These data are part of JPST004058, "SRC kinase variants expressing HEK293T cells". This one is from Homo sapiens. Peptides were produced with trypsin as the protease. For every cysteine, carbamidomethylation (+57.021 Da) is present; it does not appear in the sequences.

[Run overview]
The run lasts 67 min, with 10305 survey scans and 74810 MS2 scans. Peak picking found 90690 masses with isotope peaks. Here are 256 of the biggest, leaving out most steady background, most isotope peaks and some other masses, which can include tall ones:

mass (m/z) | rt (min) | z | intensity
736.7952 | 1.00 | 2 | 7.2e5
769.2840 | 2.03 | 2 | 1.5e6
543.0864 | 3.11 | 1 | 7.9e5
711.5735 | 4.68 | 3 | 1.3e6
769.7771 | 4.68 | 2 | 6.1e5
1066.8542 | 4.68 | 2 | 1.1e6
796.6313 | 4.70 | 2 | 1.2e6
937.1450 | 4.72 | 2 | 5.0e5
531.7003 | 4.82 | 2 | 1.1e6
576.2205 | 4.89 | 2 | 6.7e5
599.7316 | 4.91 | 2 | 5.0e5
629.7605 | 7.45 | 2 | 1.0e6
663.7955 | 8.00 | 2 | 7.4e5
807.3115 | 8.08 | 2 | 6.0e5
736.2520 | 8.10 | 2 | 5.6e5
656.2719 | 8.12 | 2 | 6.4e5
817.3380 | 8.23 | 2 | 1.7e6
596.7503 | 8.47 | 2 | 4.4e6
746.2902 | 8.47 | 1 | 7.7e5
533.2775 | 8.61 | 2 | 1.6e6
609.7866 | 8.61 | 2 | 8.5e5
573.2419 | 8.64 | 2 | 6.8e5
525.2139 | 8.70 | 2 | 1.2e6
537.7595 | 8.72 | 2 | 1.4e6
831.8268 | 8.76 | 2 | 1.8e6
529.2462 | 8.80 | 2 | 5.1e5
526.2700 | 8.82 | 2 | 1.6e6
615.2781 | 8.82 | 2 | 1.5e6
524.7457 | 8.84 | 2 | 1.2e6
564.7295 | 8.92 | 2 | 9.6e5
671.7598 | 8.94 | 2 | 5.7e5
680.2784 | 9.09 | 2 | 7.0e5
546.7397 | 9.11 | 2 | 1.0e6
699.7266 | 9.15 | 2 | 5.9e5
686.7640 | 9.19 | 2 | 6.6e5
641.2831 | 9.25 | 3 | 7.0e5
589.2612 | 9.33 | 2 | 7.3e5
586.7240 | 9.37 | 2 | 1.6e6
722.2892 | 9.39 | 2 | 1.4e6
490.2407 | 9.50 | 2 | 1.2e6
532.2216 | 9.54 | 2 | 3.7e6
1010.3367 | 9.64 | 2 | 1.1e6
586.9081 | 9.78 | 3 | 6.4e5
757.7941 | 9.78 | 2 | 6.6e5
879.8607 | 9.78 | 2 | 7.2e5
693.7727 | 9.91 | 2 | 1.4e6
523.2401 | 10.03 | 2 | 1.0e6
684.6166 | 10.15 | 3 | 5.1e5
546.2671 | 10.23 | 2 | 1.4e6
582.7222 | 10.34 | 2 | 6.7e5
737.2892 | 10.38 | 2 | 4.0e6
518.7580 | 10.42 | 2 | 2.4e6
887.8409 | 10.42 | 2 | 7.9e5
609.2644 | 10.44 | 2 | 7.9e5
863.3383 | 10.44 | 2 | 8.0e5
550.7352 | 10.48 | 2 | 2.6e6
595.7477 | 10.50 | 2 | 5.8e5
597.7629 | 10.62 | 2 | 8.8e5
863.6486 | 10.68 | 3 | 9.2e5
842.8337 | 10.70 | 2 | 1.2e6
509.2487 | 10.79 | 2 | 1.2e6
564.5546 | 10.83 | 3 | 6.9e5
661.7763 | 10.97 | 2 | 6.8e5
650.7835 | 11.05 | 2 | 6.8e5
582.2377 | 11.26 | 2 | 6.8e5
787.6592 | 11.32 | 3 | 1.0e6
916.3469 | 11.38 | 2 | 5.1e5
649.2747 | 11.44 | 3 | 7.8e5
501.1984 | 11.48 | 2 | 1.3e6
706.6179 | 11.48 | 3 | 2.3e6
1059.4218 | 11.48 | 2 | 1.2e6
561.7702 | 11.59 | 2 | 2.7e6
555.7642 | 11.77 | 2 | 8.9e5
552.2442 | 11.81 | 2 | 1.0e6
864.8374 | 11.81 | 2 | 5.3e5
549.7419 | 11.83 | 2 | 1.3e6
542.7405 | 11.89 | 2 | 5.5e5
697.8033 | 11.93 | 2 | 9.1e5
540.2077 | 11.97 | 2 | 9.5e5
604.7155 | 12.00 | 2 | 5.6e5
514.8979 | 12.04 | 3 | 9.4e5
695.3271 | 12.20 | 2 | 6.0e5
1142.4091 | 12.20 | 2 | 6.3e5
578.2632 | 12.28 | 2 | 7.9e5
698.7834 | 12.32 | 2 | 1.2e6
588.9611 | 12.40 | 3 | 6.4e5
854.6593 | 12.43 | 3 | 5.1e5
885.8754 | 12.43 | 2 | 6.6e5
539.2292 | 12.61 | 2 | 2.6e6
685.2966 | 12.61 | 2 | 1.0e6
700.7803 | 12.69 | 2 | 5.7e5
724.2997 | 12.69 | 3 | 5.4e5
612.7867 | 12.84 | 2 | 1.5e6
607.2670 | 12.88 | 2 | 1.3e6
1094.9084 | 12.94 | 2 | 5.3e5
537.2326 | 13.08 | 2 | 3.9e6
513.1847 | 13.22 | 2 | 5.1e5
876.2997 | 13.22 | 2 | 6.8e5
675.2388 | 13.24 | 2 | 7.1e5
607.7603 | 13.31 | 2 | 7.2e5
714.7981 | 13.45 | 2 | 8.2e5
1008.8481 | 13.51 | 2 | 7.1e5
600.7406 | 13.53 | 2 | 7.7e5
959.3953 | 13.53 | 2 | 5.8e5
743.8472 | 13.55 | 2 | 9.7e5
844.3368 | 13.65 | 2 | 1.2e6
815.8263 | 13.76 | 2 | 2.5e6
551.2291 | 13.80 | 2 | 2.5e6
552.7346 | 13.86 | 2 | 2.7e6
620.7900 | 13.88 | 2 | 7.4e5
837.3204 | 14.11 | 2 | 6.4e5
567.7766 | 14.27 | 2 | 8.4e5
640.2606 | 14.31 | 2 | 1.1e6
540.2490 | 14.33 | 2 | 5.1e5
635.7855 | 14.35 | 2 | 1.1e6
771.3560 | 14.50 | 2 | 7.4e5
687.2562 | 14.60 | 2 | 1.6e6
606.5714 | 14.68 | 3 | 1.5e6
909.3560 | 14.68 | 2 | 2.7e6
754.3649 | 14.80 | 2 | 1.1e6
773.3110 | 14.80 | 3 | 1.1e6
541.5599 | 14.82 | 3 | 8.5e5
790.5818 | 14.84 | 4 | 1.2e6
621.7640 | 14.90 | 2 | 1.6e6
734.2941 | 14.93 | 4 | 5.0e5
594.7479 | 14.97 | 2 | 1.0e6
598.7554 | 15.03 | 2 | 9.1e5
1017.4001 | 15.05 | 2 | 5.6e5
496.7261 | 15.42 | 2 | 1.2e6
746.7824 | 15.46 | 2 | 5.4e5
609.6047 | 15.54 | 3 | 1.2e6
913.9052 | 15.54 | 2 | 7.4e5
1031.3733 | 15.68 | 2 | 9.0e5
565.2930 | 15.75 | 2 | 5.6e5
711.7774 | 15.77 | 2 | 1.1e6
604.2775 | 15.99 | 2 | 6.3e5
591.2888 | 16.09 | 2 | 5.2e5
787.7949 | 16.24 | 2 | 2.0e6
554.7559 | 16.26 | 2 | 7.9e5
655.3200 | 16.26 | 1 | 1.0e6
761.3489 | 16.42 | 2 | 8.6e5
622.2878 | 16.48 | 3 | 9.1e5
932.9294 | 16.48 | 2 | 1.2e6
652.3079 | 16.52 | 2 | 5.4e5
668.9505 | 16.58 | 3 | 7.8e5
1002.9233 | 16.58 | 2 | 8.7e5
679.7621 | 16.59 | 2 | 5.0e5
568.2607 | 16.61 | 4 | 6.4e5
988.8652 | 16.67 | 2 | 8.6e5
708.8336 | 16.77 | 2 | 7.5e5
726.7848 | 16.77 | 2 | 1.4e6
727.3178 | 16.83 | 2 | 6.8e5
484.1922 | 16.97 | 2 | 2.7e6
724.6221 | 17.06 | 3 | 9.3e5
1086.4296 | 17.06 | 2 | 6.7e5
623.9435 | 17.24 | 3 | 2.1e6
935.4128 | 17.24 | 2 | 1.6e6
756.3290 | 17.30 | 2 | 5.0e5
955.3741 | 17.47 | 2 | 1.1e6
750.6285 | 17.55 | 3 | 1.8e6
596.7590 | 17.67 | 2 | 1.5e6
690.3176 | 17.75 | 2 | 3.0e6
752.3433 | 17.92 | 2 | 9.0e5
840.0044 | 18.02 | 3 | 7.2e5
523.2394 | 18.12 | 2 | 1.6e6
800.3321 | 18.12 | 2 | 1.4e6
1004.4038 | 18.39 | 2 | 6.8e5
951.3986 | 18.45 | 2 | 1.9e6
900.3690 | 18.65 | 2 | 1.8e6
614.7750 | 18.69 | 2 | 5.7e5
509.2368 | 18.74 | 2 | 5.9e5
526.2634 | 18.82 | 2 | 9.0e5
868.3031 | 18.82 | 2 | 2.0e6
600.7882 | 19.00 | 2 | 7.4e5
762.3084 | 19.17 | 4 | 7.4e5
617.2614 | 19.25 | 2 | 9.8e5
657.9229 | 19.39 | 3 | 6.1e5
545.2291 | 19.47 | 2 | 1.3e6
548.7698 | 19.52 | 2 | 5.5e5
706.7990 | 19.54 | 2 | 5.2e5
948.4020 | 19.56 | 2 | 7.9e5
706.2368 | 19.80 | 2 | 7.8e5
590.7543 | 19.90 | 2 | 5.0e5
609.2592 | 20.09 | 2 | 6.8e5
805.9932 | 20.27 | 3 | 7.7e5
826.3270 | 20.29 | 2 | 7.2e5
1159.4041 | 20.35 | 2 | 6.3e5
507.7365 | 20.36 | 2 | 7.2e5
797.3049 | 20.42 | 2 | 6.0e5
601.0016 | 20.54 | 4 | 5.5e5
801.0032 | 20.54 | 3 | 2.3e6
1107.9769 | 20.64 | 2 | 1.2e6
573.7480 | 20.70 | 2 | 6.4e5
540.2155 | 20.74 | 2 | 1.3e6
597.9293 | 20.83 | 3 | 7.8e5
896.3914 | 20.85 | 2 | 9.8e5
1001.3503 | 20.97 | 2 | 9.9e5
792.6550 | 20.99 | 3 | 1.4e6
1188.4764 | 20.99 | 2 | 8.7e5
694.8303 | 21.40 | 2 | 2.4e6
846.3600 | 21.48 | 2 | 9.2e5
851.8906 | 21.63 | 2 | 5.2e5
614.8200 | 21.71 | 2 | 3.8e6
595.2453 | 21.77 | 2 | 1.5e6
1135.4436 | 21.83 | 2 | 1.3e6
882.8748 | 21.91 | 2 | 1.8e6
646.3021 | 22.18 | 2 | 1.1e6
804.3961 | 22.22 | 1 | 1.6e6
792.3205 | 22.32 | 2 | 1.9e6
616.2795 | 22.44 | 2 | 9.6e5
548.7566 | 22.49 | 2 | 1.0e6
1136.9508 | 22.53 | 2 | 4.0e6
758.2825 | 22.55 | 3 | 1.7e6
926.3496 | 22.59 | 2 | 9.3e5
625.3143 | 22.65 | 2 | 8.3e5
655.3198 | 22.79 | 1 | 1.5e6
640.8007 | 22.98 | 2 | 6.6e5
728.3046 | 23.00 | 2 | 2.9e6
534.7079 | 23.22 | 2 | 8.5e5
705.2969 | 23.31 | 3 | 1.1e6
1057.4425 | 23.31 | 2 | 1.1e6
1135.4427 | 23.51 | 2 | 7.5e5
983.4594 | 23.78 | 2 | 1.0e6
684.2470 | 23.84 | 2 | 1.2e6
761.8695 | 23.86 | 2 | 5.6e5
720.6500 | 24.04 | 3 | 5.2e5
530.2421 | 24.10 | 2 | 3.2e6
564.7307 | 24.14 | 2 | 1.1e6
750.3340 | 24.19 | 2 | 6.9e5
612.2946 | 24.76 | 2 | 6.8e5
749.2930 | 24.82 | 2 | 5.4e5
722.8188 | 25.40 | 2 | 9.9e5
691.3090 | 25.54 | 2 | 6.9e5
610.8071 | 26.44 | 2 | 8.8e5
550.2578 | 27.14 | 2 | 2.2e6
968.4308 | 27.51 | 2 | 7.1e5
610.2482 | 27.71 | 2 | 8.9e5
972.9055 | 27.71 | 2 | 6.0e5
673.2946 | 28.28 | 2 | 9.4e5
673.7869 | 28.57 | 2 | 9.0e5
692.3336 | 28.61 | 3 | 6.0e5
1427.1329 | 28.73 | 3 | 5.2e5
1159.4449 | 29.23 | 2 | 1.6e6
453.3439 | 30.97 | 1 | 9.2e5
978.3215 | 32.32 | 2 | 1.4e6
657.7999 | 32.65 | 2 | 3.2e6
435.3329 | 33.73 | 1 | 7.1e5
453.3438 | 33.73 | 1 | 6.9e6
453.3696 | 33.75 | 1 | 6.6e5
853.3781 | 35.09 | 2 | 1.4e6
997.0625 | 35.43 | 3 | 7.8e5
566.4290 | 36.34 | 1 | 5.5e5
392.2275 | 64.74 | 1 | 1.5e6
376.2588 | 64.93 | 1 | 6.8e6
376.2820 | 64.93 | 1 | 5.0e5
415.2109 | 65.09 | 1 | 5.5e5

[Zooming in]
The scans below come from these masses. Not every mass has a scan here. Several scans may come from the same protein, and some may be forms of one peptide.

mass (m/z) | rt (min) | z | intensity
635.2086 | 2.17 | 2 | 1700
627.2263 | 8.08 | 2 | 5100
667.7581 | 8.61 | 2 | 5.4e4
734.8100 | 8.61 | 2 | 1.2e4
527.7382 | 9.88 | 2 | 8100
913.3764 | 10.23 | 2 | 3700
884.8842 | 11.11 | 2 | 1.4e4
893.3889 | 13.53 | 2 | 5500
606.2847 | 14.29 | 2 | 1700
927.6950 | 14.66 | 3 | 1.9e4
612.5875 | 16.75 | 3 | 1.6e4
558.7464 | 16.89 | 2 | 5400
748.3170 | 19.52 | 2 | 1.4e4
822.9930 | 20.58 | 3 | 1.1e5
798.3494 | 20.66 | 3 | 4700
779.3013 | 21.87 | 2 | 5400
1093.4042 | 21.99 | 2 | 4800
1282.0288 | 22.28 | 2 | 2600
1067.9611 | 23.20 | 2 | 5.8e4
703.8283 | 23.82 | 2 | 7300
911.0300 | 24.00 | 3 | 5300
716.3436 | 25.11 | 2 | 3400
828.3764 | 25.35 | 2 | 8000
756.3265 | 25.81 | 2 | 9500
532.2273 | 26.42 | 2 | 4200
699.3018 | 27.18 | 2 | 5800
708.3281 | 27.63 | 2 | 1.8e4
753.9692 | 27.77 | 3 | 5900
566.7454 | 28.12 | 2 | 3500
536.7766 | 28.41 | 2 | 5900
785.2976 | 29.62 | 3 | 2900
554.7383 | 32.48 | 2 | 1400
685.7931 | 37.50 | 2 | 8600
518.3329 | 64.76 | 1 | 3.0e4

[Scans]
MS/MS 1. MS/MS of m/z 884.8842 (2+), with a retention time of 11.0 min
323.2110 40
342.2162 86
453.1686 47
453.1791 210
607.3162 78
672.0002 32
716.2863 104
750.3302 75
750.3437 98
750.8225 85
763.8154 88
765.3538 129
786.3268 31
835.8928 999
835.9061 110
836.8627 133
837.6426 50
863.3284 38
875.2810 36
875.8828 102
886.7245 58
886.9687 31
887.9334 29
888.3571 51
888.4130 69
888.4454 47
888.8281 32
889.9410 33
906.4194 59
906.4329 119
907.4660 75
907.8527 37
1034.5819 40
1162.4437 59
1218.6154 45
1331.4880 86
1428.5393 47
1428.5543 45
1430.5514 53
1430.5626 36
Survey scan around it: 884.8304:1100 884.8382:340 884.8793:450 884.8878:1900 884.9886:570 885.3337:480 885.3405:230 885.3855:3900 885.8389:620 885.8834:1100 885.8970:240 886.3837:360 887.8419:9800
Peptide call: PGDGGS[Phospho]PSKPSDHEPPK 0.80
Explained peaks: y_5 607.3162 | y_8 906.4329 | y_11 1218.6154 | y_14^2 750.3302 | b_9 863.3284 | b_12 1162.4437 | b_14 1428.5393 | y_8-18 888.4130 | b_6-98 453.1686 | b_9-98 765.3538 | precursor-98^2 835.8928 | precursor-18^2 875.8828

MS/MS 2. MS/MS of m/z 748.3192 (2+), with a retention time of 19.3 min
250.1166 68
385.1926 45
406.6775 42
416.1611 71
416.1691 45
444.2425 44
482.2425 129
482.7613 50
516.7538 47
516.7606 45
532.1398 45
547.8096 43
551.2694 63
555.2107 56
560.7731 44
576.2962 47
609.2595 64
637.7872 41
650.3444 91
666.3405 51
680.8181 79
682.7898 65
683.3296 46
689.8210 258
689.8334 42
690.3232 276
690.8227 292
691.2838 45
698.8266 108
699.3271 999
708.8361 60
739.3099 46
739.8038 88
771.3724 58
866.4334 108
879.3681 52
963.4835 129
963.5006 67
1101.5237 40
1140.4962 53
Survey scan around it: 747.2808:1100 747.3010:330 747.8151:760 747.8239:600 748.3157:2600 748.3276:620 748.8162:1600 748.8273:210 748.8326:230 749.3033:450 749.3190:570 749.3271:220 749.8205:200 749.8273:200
Peptide call: RYYS[Phospho]IDDNQNK 0.30; RYY[Phospho]SIDDNQNK 0.15; RY[Phospho]YSIDDNQNK 0.15; NY[Phospho]SSPPPCHLSR selected as M+1 0.10
Explained peaks, assuming the first: precursor-98^2 699.3271 | precursor-18^2 739.3099 | precursor-17^2 739.8038

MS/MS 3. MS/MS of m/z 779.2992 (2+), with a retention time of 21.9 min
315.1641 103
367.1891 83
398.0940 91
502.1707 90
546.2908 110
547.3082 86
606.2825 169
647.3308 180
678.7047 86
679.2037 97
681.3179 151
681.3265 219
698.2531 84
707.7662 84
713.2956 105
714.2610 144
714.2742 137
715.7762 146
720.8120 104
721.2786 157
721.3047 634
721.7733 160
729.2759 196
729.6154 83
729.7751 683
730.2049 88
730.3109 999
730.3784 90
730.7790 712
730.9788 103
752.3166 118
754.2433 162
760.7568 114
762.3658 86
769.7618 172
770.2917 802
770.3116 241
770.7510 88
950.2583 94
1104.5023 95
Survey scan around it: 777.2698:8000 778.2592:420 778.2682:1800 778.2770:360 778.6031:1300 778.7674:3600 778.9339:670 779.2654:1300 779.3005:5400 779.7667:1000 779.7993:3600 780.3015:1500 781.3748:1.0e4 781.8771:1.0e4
Peptide call: EKGS[Phospho]FS[Phospho]DTGLGDGK 0.90
Explained peaks: y_6 546.2908 | y_7 647.3308 | y_8 762.3658 | b_3 315.1641 | b_6-98 698.2531 | precursor-98^2 730.3109 | precursor-18^2 770.2917

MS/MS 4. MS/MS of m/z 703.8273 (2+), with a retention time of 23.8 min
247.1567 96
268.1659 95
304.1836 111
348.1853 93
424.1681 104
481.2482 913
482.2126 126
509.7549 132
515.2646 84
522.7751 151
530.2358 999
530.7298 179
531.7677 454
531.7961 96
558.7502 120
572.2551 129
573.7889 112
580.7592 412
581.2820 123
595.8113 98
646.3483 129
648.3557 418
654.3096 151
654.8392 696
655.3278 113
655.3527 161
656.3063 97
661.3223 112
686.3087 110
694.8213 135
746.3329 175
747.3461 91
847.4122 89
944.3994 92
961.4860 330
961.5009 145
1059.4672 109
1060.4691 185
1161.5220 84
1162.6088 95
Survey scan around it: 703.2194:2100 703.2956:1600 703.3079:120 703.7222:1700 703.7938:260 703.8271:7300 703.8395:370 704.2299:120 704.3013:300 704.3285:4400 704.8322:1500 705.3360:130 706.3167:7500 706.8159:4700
Peptide call: FVTPSEPVAHS[Phospho]R 0.90
Explained peaks: y_6 746.3329 | y_9 1059.4672 | y_9^2 530.2358 | y_10^2 580.7592 | b_3 348.1853 | b_6 661.3223 | y_6-98 648.3557 | y_8-18 944.3994 | y_9-98 961.4860 | y_9-98^2 481.2482 | y_10-98^2 531.7677 | y_10-17^2 572.2551 | precursor-98^2 654.8392 | precursor-18^2 694.8213 | int. PVA 268.1659

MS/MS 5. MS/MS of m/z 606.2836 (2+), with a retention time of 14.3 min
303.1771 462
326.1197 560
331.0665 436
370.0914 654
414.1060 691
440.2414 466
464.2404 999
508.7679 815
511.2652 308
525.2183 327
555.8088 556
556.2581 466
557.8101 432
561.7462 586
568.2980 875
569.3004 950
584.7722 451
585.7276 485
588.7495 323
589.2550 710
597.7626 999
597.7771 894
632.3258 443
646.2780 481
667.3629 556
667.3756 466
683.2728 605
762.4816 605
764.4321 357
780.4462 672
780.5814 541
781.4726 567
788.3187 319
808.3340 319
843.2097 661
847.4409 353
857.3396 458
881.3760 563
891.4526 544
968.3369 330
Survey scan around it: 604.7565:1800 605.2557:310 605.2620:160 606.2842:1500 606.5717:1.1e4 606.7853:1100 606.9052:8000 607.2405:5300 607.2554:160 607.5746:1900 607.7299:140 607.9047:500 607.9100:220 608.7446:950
Peptide call: T[Phospho]SYLVQHQR 0.50; TS[Phospho]YLVQHQR 0.40; TSY[Phospho]LVQHQR 0.10
Localization is not certain.
Explained peaks, assuming the first: y_2 303.1771 | y_4 568.2980 | y_5 667.3629 | y_6 780.4462 | b_3-18 414.1060 | precursor-17^2 597.7626

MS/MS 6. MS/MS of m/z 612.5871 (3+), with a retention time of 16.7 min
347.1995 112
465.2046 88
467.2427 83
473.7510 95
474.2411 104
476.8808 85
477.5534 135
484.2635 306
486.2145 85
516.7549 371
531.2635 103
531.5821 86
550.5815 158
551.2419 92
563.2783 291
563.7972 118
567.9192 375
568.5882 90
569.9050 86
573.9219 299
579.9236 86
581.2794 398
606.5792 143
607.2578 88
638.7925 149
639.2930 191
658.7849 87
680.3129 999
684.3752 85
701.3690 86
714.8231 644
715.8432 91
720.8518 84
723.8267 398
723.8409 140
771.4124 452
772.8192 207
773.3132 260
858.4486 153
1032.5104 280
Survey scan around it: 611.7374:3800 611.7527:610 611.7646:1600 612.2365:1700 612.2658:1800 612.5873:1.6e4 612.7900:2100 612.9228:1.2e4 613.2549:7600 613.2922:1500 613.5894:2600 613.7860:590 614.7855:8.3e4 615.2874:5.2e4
Peptide call: AGYST[Phospho]DESSSSSLHATR 0.80; AGYS[Phospho]TDESSSSSLHATR 0.15
Localization is not certain.
Explained peaks, assuming the first: y_3 347.1995 | y_4 484.2635 | y_6 684.3752 | y_7 771.4124 | y_8 858.4486 | y_10 1032.5104 | y_10^2 516.7549 | y_11^2 581.2794 | y_12^2 638.7925 | y_14^2 772.8192 | y_15^3 569.9050 | y_4-17 467.2427 | y_13-98^2 680.3129 | y_14-98^2 723.8267 | precursor-98^3 579.9236 | precursor-18^3 606.5792 | y_12^2 13C 639.2930

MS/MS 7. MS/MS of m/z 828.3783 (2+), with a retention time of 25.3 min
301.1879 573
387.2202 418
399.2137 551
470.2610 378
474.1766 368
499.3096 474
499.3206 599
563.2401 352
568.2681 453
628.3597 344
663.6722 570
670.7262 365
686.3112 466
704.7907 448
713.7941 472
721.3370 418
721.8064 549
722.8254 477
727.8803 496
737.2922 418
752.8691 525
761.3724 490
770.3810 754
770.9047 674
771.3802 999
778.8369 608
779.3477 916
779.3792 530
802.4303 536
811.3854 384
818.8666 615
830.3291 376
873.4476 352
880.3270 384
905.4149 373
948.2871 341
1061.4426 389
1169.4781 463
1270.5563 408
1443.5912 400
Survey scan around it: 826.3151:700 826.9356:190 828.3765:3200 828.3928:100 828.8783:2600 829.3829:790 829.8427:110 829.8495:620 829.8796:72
Peptide call: VLSS[Phospho]TSEEDEPGVVK 0.35; VLSSTS[Phospho]EEDEPGVVK 0.30; VLSST[Phospho]SEEDEPGVVK 0.20; VLS[Phospho]STSEEDEPGVVK 0.05
Localization is not certain.
Explained peaks, assuming the first: y_5 499.3206 | y_6 628.3597 | y_13 1443.5912 | y_14^2 778.8369 | y_13-17^2 713.7941 | b_5-98 470.2610 | precursor-98^2 779.3792

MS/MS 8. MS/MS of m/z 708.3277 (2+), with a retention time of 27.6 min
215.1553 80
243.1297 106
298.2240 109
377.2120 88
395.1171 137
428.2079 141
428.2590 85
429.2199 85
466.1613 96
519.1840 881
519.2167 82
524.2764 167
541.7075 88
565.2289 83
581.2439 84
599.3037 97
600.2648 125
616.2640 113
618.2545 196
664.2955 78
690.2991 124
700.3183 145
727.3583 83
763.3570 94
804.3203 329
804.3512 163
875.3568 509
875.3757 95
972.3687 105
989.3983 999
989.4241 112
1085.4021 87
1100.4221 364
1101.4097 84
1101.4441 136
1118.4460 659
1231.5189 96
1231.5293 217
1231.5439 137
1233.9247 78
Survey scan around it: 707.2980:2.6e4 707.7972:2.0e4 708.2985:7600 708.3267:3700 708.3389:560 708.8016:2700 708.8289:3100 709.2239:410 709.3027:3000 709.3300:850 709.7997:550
Peptide call: ALIENADAVY[Phospho]EK 0.99
Explained peaks: y_3 519.1840 | y_4 618.2545 | y_6 804.3203 | y_7 875.3568 | y_8 989.3983 | y_9 1118.4460 | y_10 1231.5293 | y_10^2 616.2640 | b_7 727.3583 | y_8-17 972.3687 | y_9-18 1100.4221 | y_9-17 1101.4097 | y_11-17^2 664.2955 | b_5-17 524.2764

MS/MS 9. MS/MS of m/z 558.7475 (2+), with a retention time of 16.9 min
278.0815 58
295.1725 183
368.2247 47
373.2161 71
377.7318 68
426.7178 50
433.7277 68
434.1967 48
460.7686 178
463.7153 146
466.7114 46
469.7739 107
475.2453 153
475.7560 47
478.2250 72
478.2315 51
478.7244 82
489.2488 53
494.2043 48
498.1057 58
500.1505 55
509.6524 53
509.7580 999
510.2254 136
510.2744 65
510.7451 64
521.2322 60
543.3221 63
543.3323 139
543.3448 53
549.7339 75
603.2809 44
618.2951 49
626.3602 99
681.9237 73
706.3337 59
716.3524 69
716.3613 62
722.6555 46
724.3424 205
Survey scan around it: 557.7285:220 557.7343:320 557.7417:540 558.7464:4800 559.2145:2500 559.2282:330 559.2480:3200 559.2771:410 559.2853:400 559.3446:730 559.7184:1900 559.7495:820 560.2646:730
Peptide call: S[Phospho]PKT[Phospho]PTGLR 0.95
Explained peaks: y_5 543.3221 | y_6 724.3424 | y_7^2 426.7178 | y_8^2 475.2453 | y_6-98 626.3602 | y_6-18 706.3337 | y_7-98^2 377.7318 | b_3-98 295.1725 | precursor-98^2 509.7580 | precursor-18^2 549.7339

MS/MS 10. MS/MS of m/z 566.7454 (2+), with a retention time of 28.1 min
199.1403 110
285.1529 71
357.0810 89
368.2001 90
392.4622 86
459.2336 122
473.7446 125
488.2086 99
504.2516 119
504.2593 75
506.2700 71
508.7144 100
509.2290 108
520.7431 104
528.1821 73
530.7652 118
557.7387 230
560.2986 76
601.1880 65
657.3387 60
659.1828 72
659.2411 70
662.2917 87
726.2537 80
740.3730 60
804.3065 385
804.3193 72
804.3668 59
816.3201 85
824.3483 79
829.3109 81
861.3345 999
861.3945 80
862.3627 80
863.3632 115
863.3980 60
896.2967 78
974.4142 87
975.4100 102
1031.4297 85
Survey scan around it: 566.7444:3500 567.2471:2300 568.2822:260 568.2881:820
Peptide call: TGLGGY[Phospho]WGNK 0.99
Explained peaks: y_4 504.2593 | y_6 804.3065 | y_7 861.3345 | y_8 974.4142 | y_9 1031.4297 | b_5-18 368.2001 | precursor-18^2 557.7387 | y_8 13C 975.4100

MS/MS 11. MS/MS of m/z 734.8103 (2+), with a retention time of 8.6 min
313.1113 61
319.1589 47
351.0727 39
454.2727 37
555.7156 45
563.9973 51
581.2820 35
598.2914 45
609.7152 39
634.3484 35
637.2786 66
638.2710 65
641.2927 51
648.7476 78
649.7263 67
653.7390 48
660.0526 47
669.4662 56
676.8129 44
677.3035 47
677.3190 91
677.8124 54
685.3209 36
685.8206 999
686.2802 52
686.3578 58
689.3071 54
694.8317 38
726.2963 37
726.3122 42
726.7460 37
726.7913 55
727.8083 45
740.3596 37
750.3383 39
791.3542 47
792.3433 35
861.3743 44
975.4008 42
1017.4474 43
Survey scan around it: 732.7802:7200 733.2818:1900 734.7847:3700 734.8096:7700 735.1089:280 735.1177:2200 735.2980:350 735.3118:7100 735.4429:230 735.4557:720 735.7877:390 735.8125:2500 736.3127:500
Peptide call: [Gln->pyro-Glu]-QRKDS[Phospho]ASEEEAR 0.45; [Gln->pyro-Glu]-QRKDSAS[Phospho]EEEAR 0.15
Localization is not certain.
Explained peaks, assuming the first: y_7 791.3542 | y_9-98 975.4008 | precursor-98^2 685.8206 | precursor-17^2 726.2963 | precursor-17^2 13C 726.7913

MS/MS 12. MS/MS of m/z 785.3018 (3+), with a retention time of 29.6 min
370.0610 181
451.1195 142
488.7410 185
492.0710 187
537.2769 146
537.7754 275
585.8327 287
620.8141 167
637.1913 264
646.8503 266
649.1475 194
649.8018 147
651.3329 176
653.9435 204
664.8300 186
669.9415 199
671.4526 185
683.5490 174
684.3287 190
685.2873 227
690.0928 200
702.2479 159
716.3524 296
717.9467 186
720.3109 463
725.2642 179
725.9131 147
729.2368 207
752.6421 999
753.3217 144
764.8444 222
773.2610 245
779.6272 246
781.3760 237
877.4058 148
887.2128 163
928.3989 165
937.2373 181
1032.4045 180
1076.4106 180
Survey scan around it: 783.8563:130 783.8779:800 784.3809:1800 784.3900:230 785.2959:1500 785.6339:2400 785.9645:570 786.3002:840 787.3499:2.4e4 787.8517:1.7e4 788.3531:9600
Peptide call: SDS[Phospho]ES[Phospho]EEEDLPVGEEVCKR 0.45; S[Phospho]DSES[Phospho]EEEDLPVGEEVCKR 0.30; S[Phospho]DS[Phospho]ESEEEDLPVGEEVCKR 0.15
Localization is not certain.
Explained peaks, assuming the first: y_7 877.4058 | y_8^2 488.7410 | y_9^2 537.2769 | y_11^2 651.3329 | y_15^2 928.3989 | y_17^2 1076.4106 | y_17^3 717.9467 | b_3 370.0610 | precursor-98^3 752.6421 | precursor-17^3 779.6272

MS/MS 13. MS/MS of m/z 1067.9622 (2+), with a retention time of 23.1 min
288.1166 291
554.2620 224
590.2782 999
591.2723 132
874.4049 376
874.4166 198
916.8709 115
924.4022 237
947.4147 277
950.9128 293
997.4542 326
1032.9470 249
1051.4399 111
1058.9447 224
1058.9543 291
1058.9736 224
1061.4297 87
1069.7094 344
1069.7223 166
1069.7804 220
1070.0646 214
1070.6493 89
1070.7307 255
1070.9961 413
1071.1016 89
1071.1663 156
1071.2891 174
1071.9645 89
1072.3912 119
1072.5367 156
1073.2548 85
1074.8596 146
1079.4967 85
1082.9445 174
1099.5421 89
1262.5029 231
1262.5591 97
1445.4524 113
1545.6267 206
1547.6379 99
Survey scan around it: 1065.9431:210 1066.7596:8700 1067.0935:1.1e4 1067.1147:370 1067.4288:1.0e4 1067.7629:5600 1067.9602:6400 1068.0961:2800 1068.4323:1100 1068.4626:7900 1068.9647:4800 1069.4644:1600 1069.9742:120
Peptide call: ASESSKPWPDATY[Phospho]GTGSASR 0.55
Explained peaks: y_12 1262.5029 | y_14 1545.6267 | y_17^2 924.4022 | b_3 288.1166 | b_6 590.2782 | precursor-18^2 1058.9543

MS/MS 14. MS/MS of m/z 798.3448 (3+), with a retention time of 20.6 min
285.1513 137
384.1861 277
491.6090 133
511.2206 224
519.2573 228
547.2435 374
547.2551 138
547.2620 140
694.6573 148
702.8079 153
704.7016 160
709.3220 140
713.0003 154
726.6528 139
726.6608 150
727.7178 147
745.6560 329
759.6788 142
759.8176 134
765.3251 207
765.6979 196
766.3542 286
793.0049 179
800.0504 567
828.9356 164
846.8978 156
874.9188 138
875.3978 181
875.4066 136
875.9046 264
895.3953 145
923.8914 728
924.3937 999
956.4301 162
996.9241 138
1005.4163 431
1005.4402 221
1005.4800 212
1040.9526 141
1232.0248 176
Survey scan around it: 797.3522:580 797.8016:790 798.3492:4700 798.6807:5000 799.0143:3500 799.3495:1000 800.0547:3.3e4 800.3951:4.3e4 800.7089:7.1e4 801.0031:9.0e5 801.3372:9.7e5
Peptide call: TGGPAYGPSSDVSTASETES[Phospho]EKR 0.20; TGGPAYGPSSDVSTAS[Phospho]ETESEKR 0.15; TGGPAYGPSSDVSTASET[Phospho]ESEKR 0.10; TGGPAYGPSSDVS[Phospho]TASETESEKR 0.05
Localization is not certain.
Explained peaks, assuming the first: y_13^2 759.8176 | y_16^2 895.3953 | y_17^2 923.8914 | y_18^2 1005.4163 | y_19^2 1040.9526 | y_20^3 726.6528 | y_21^3 745.6560 | b_5 384.1861 | b_6 547.2551 | b_10 875.3978 | y_17-98^2 874.9188 | y_18-98^2 956.4301 | y_18-17^2 996.9241 | a_6 519.2573 | precursor-98^3 765.6979 | y_17^2 13C 924.3937

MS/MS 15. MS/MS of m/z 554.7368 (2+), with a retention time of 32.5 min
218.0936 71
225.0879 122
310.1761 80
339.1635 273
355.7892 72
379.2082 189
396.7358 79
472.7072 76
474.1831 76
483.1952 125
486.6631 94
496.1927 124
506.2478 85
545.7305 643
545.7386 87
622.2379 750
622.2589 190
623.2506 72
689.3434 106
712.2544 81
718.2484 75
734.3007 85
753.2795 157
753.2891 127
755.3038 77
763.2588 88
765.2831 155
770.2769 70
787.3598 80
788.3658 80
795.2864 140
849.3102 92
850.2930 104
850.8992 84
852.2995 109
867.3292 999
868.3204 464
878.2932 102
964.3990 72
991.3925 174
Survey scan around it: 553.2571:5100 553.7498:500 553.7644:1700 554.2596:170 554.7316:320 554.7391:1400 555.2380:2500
Peptide call: QLNMY[Phospho]GFR 0.99
Explained peaks: y_3 379.2082 | y_4 622.2379 | y_5 753.2795 | y_6 867.3292 | y_6-17 850.2930 | b_3-17 339.1635 | b_5-18 712.2544 | precursor-18^2 545.7305

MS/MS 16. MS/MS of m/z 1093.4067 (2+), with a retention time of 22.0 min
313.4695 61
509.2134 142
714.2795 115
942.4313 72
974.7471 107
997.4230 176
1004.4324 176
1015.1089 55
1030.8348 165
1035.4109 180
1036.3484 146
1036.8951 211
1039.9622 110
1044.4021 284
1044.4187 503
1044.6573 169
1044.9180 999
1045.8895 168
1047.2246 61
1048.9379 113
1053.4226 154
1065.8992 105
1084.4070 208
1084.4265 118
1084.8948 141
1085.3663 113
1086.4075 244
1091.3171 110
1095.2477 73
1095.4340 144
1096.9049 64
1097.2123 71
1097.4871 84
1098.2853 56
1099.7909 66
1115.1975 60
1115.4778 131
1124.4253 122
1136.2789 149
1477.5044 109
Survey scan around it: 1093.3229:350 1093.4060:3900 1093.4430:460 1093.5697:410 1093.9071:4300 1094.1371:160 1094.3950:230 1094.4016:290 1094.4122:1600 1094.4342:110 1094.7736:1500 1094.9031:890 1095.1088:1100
Peptide call: HQQDS[Phospho]DLSAACS[Phospho]DADLHR 0.40; HQQDSDLS[Phospho]AACS[Phospho]DADLHR 0.15; HQQDS[Phospho]DLS[Phospho]AACSDADLHR 0.05
Localization is not certain.
Explained peaks, assuming the first: y_9 1124.4253 | b_4 509.2134 | y_8-17 1036.3484 | y_10-98 1097.4871 | b_13-98 1477.5044 | precursor-98^2 1044.4187 | precursor-18^2 1084.4070 | precursor-17^2 1084.8948 | precursor-98^2 13C 1044.9180

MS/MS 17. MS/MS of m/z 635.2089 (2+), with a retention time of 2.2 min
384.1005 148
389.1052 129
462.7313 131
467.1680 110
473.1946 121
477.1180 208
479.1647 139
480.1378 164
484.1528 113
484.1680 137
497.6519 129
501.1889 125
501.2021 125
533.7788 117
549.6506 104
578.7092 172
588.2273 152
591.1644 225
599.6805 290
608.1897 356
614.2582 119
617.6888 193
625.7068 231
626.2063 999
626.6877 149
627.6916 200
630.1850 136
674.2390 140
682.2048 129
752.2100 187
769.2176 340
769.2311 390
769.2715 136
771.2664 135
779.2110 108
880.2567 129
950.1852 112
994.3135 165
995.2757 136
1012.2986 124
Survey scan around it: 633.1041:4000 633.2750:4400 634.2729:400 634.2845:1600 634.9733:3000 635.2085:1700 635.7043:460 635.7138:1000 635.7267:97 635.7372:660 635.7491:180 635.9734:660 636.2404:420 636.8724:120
Peptide call: unidentified

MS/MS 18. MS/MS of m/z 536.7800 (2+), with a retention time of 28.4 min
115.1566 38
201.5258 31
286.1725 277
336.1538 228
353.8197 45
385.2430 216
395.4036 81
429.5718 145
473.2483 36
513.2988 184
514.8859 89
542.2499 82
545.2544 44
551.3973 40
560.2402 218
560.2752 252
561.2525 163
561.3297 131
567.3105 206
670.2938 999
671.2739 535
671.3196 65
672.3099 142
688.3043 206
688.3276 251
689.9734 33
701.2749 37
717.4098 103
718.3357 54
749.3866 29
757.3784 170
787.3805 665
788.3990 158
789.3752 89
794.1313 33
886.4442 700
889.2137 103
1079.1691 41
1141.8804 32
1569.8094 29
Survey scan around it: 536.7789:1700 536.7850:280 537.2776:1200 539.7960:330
Peptide call: SVVVQGLY[Phospho]K 0.95
Explained peaks: y_4 560.2402 | y_5 688.3043 | y_6 787.3805 | y_7 886.4442 | b_3 286.1725 | b_4 385.2430 | b_5 513.2988 | y_5-17 671.2739

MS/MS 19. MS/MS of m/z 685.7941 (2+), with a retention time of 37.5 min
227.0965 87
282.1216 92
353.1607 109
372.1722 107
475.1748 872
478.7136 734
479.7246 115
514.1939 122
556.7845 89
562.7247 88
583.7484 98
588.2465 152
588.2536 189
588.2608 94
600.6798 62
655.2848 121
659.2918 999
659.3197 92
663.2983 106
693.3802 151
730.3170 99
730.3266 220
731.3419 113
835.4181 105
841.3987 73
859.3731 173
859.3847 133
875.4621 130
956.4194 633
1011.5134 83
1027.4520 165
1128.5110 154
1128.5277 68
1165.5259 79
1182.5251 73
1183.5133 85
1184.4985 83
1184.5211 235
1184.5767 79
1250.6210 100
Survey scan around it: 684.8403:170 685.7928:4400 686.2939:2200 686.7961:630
Peptide call: no reliable match

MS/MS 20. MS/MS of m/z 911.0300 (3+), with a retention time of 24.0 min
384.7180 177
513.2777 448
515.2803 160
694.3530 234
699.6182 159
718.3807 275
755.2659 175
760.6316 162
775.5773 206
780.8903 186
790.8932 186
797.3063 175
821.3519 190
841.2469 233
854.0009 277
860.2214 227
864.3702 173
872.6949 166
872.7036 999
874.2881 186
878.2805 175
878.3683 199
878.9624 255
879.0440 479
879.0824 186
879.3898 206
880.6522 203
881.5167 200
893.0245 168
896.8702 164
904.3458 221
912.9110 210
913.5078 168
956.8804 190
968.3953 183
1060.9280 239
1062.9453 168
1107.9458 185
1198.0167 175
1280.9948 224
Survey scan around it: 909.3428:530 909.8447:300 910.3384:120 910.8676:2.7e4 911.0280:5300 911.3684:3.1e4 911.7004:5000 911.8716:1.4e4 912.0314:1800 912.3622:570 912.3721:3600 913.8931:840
Peptide call: ATS[Phospho]PSSSVSGDFDDGHHSVST[Phospho]PGPSR 0.15; ATS[Phospho]PSSSVSGDFDDGHHS[Phospho]VSTPGPSR 0.10; ATS[Phospho]PSSSVSGDFDDGHHSVS[Phospho]TPGPSR 0.05
Localization is not certain.
Explained peaks, assuming the first: y_5 513.2777 | y_20^2 1060.9280 | b_8 797.3063 | precursor-98^3 878.3683

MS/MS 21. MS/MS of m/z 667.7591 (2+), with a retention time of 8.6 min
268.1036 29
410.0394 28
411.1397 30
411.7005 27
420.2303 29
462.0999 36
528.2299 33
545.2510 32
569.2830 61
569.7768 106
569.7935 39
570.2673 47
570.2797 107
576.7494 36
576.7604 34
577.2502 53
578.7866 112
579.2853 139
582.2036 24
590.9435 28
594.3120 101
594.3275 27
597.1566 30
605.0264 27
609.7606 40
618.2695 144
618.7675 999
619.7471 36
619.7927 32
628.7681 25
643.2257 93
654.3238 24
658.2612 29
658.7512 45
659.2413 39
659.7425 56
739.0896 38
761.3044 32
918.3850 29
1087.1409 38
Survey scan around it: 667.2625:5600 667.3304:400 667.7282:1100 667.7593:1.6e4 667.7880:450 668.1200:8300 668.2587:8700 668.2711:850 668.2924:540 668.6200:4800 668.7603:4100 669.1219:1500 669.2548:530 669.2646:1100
Peptide call: S[Phospho]RSYS[Phospho]PAHNR 0.60; SRS[Phospho]YS[Phospho]PAHNR 0.15; SRSY[Phospho]S[Phospho]PAHNR 0.10
Localization is not certain.
Explained peaks, assuming the first: y_5 594.3120 | y_6 761.3044 | b_3 411.1397 | b_5-98 643.2257 | precursor-98^2 618.7675 | precursor-18^2 658.7512 | precursor-17^2 659.2413 | precursor-17^2 13C 659.7425

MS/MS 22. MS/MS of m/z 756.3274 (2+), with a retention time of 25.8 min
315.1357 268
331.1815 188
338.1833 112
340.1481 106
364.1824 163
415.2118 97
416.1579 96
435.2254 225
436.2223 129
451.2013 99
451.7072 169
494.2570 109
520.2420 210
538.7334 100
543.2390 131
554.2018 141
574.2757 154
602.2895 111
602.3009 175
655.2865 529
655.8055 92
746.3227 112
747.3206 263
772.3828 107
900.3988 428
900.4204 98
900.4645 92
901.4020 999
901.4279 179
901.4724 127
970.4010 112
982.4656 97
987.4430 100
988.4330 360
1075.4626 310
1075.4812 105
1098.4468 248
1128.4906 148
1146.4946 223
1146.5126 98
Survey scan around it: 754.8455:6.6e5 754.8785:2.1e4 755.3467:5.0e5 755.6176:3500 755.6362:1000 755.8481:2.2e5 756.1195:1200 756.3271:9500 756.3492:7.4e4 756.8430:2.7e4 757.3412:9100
Peptide call: GQEVETS[Phospho]VTYYR 0.55; GQEVET[Phospho]SVTYYR 0.35
Localization is not certain.
Explained peaks, assuming the first: y_2 338.1833 | y_4 602.2895 | y_8 1098.4468 | b_3 315.1357 | b_5 543.2390 | y_7-98^2 436.2223 | precursor-18^2 747.3206

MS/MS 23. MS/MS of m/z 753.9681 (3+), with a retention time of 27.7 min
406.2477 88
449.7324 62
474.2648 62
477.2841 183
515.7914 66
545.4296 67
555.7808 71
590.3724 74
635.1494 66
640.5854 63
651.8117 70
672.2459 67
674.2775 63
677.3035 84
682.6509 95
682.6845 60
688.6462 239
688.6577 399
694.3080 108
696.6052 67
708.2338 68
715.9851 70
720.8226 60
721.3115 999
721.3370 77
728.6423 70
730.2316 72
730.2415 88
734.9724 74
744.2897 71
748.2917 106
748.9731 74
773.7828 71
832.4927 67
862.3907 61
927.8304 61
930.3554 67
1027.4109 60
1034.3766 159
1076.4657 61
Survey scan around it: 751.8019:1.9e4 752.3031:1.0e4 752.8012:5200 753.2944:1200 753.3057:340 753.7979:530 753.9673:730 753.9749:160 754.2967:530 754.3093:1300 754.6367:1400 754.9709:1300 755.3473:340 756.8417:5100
Peptide call: NDREY[Phospho]DS[Phospho]GDTDEIIAMKK 0.35; NDREY[Phospho]DSGDT[Phospho]DEIIAMKK 0.30; NDREYDS[Phospho]GDT[Phospho]DEIIAMKK 0.20
Localization is not certain.
Explained peaks, assuming the first: y_3 406.2477 | y_4 477.2841 | y_5 590.3724 | y_7 832.4927 | y_8^2 474.2648 | y_12^2 694.3080 | b_15^2 927.8304 | y_9-18^2 515.7914 | b_12-98^2 730.2316 | precursor-98^3 721.3115 | precursor-17^3 748.2917

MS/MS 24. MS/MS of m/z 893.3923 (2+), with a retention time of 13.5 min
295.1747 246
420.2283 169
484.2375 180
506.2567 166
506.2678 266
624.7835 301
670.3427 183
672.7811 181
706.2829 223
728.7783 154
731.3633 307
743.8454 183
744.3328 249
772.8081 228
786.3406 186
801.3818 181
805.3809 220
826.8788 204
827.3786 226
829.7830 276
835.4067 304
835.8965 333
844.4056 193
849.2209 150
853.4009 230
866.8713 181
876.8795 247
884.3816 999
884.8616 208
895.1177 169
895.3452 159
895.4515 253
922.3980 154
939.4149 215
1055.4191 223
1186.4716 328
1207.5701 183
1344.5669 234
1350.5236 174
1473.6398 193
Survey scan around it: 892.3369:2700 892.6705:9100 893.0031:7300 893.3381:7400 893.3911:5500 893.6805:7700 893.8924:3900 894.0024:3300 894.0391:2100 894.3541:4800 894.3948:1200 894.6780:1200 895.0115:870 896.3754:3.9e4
Peptide call: not identified

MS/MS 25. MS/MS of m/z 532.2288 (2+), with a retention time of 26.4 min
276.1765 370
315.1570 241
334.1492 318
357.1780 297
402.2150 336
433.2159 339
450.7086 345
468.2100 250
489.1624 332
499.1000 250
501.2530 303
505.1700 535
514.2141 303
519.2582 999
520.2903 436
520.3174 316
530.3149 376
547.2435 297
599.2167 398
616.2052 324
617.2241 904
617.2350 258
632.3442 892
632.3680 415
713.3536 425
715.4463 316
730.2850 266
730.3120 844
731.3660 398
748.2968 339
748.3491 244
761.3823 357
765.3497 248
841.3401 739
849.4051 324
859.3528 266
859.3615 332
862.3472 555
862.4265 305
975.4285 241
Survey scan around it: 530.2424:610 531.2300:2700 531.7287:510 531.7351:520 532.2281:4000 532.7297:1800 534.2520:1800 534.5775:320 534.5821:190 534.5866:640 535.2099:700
Peptide call: GFELS[Phospho]SSTR 0.30; GFELSSS[Phospho]TR 0.30; GFELSS[Phospho]STR 0.20; GFELSSST[Phospho]R 0.10
Localization is not certain.
Explained peaks, assuming the first: y_5 617.2241 | y_6 730.3120 | y_7 859.3528 | y_5-98 519.2582 | y_5-18 599.2167 | y_6-98 632.3442 | y_7-98 761.3823 | y_7-18 841.3401

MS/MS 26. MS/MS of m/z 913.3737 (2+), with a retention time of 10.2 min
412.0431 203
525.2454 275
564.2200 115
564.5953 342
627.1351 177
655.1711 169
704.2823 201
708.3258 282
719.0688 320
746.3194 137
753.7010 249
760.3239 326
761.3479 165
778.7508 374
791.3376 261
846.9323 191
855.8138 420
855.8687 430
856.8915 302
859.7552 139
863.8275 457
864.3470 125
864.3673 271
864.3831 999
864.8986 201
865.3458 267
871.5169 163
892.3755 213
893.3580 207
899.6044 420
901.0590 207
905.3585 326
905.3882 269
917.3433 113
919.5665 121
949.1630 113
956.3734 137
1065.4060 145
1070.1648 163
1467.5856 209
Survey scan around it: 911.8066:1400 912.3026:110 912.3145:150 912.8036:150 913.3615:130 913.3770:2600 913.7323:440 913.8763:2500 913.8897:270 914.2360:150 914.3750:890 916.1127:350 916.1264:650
Peptide call: DSRPS[Phospho]QAAGDNQGDEAK 0.85
Explained peaks: y_7 761.3479 | y_14 1467.5856 | y_16^2 855.8687 | b_8 893.3580 | b_10 1065.4060 | b_5-98 525.2454 | b_16-98^2 791.3376 | precursor-98^2 864.3831

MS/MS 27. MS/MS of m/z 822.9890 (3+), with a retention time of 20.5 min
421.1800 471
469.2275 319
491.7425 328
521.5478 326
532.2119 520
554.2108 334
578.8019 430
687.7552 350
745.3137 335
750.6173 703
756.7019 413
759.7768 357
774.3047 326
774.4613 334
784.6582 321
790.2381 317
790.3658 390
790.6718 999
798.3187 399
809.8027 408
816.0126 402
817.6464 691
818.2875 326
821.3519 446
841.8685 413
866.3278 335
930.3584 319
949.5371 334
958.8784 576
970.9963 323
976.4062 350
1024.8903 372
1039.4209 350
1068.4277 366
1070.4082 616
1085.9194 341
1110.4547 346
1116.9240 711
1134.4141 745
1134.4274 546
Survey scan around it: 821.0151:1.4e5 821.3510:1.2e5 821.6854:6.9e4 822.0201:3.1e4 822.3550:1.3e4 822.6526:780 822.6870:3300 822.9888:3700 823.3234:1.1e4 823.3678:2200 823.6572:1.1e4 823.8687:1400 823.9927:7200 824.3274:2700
Peptide call: FSGEEGEIEDDES[Phospho]GTENREEK selected as M+1 0.35; FSGEEGEIEDDESGT[Phospho]ENREEK selected as M+1 0.15; FSGEEGEIEDDESGT[Phospho]EN[Deamidated]REEK 0.10
Explained peaks, assuming the first: y_15^2 930.3584 | y_16^2 958.8784 | b_4 421.1800 | b_5-18 532.2119

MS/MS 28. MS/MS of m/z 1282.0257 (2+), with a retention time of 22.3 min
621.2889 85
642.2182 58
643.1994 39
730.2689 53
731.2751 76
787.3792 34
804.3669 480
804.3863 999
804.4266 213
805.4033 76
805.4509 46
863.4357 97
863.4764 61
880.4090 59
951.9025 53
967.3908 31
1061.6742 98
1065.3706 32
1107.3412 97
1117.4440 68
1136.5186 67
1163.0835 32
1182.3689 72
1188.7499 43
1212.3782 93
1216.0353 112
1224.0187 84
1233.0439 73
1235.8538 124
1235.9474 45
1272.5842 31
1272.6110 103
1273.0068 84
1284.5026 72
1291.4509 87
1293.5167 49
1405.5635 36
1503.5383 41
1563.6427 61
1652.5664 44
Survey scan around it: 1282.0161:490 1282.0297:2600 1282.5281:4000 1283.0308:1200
Peptide call: [Gln->pyro-Glu]-QENSSNSS[Phospho]PAPEPNSAVPSDGTEAK 0.55
Explained peaks: y_8 804.3669 | y_13 1272.6110 | b_7 730.2689 | b_10 1065.3706 | b_12 1291.4509 | y_19-18^2 951.9025 | b_10-98 967.3908 | precursor-98^2 1233.0439 | precursor-18^2 1273.0068

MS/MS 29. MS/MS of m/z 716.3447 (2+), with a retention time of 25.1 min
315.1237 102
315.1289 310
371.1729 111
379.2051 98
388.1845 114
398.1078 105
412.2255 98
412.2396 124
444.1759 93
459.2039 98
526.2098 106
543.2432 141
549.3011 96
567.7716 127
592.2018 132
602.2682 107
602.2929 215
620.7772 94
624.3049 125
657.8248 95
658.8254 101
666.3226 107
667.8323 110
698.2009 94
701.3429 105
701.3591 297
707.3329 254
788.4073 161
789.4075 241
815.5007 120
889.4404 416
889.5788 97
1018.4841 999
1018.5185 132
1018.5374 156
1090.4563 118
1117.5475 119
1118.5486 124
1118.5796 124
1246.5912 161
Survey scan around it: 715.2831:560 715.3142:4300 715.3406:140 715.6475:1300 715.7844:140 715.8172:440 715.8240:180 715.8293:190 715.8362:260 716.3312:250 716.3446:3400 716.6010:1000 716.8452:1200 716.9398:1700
Peptide call: GQEVETSVTYYR 0.99
Explained peaks: y_4 602.2929 | y_5 701.3591 | y_7 889.4404 | y_8 1018.4841 | y_9 1117.5475 | y_10 1246.5912 | b_3 315.1289 | b_5 543.2432 | b_5-17 526.2098 | precursor-18^2 707.3329 | y_9 13C 1118.5486

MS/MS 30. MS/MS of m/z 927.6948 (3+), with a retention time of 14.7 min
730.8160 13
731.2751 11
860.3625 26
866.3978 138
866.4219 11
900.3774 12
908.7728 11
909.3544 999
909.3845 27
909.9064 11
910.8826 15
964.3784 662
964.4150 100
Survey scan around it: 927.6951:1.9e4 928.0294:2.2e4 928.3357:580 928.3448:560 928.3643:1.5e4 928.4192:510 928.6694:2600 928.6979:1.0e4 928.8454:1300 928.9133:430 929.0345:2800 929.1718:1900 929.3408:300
Peptide call: unassigned

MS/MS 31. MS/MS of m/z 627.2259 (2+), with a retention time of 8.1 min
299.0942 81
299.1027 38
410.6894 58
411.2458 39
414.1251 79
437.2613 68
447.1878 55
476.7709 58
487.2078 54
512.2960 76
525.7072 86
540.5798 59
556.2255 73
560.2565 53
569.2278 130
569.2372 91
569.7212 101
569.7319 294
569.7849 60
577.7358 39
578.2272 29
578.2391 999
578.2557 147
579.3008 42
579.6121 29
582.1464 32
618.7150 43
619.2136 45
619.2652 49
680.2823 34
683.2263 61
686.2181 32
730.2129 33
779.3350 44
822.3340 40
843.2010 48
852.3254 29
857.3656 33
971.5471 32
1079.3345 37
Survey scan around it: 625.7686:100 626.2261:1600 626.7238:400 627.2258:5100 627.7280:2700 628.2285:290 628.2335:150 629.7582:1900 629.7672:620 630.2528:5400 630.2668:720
Peptide call: S[Phospho]DNDDDTHVR 0.70
Explained peaks: y_3 411.2458 | y_4 512.2960 | y_7 857.3656 | b_7 843.2010 | b_9 1079.3345 | b_3-98 299.1027 | b_4-98 414.1251 | precursor-98^2 578.2391 | precursor-17^2 618.7150 | precursor-17^2 13C 619.2136

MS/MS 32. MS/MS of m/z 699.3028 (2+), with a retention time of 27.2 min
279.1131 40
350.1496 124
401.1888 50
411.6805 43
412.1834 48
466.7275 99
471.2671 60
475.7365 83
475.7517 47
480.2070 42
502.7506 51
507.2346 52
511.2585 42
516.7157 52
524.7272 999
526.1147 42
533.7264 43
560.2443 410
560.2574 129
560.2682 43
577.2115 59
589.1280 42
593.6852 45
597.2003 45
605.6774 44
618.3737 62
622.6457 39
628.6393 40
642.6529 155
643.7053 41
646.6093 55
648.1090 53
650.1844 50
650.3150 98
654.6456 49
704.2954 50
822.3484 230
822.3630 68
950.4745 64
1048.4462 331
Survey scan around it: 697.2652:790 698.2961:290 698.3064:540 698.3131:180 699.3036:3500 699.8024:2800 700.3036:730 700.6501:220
Peptide call: MFAPEPSS[Phospho]PGAAR 0.60; MFAPEPS[Phospho]SPGAAR 0.10
Localization is not certain.
Explained peaks, assuming the first: y_5 471.2671 | y_8 822.3484 | y_8^2 411.6805 | y_10 1048.4462 | y_10^2 524.7272 | y_11^2 560.2443 | b_2 279.1131 | b_3 350.1496 | y_10-98 950.4745 | y_10-98^2 475.7365 | y_11-98^2 511.2585 | precursor-98^2 650.3150

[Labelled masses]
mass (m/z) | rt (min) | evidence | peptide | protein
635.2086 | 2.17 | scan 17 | unknown | -
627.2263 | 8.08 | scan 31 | S[Phospho]DNDDDTHVR (uncertain) | IRS4, if the peptide is right
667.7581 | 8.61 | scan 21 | S[Phospho]RSYS[Phospho]PAHNR (site uncertain) | THRAP3
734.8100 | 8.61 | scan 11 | [Gln->pyro-Glu]-QRKDS[Phospho]ASEEEAR (only a guess) | LYAR, if the peptide is right
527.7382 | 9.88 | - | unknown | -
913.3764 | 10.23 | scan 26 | DSRPS[Phospho]QAAGDNQGDEAK | THRAP3
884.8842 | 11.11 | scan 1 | PGDGGS[Phospho]PSKPSDHEPPK (uncertain) | IRS4, if the peptide is right
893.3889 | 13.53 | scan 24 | unknown | -
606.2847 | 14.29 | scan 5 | T[Phospho]SYLVQHQR (site uncertain) | ZKSCAN4
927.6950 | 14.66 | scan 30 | unknown | -
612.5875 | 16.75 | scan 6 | AGYST[Phospho]DESSSSSLHATR (site uncertain) | FXR2
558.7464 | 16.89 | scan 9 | S[Phospho]PKT[Phospho]PTGLR | NOL8
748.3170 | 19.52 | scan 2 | RYYS[Phospho]IDDNQNK (only a guess) | NCOA7, if the peptide is right
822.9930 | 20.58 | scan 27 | FSGEEGEIEDDES[Phospho]GTENREEK selected as M+1 (only a guess) | THRAP3, if the peptide is right
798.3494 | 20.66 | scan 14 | TGGPAYGPSSDVSTASETES[Phospho]EKR (only a guess) | FXR2, if the peptide is right
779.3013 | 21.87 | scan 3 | EKGS[Phospho]FS[Phospho]DTGLGDGK | THRAP3
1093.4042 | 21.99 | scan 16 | HQQDS[Phospho]DLSAACS[Phospho]DADLHR (only a guess) | USP42, if the peptide is right
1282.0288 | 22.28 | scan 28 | [Gln->pyro-Glu]-QENSSNSS[Phospho]PAPEPNSAVPSDGTEAK (uncertain) | BCL7A, if the peptide is right
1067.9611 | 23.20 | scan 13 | ASESSKPWPDATY[Phospho]GTGSASR (uncertain) | THRAP3, if the peptide is right
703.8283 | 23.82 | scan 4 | FVTPSEPVAHS[Phospho]R | IRS4
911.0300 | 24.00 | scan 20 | ATS[Phospho]PSSSVSGDFDDGHHSVST[Phospho]PGPSR (only a guess) | PBRM1, if the peptide is right
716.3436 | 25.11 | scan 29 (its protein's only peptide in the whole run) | GQEVETSVTYYR | CYB5B (rests on one peptide)
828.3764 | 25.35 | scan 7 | VLSS[Phospho]TSEEDEPGVVK (site uncertain) | NCOA7
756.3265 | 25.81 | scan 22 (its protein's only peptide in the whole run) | GQEVETS[Phospho]VTYYR (site uncertain) | CYB5B (rests on one peptide)
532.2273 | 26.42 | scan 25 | GFELS[Phospho]SSTR (site uncertain) | PIK3C2A
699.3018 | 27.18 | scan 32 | MFAPEPSS[Phospho]PGAAR (uncertain) | GTPBP1, if the peptide is right
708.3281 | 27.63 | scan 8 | ALIENADAVY[Phospho]EK | PLCL2
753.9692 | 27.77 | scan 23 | NDREY[Phospho]DS[Phospho]GDTDEIIAMKK (site uncertain) | NOL8
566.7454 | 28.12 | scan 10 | TGLGGY[Phospho]WGNK | INPP5J
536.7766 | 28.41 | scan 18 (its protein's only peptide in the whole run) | SVVVQGLY[Phospho]K | KBTBD2 (rests on one peptide)
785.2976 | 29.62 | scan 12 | SDS[Phospho]ES[Phospho]EEEDLPVGEEVCKR (site uncertain) | IRS4
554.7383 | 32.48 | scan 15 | QLNMY[Phospho]GFR | HSF1 (or a close relative)
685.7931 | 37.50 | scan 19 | unknown | -
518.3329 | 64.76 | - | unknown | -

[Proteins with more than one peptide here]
- Scans 3, 21 and 26: 3 peptides of Thyroid hormone receptor-associated protein 3 (THRAP3, Q9Y2W1). These scans cover residues 51-60, 186-202 and 374-387 of its 955 residues. Scans 13 and 27 may belong here too.
- Scans 4 and 12: 2 peptides of Insulin receptor substrate 4 (IRS4, O14654). These scans cover residues 64-82 and 399-410 of its 1257 residues. Scans 1 and 31 may belong here too.
- Scans 9 and 23: 2 peptides of Nucleolar protein 8 (NOL8, Q76FK4). These scans cover residues 372-389 and 525-533 of its 1167 residues.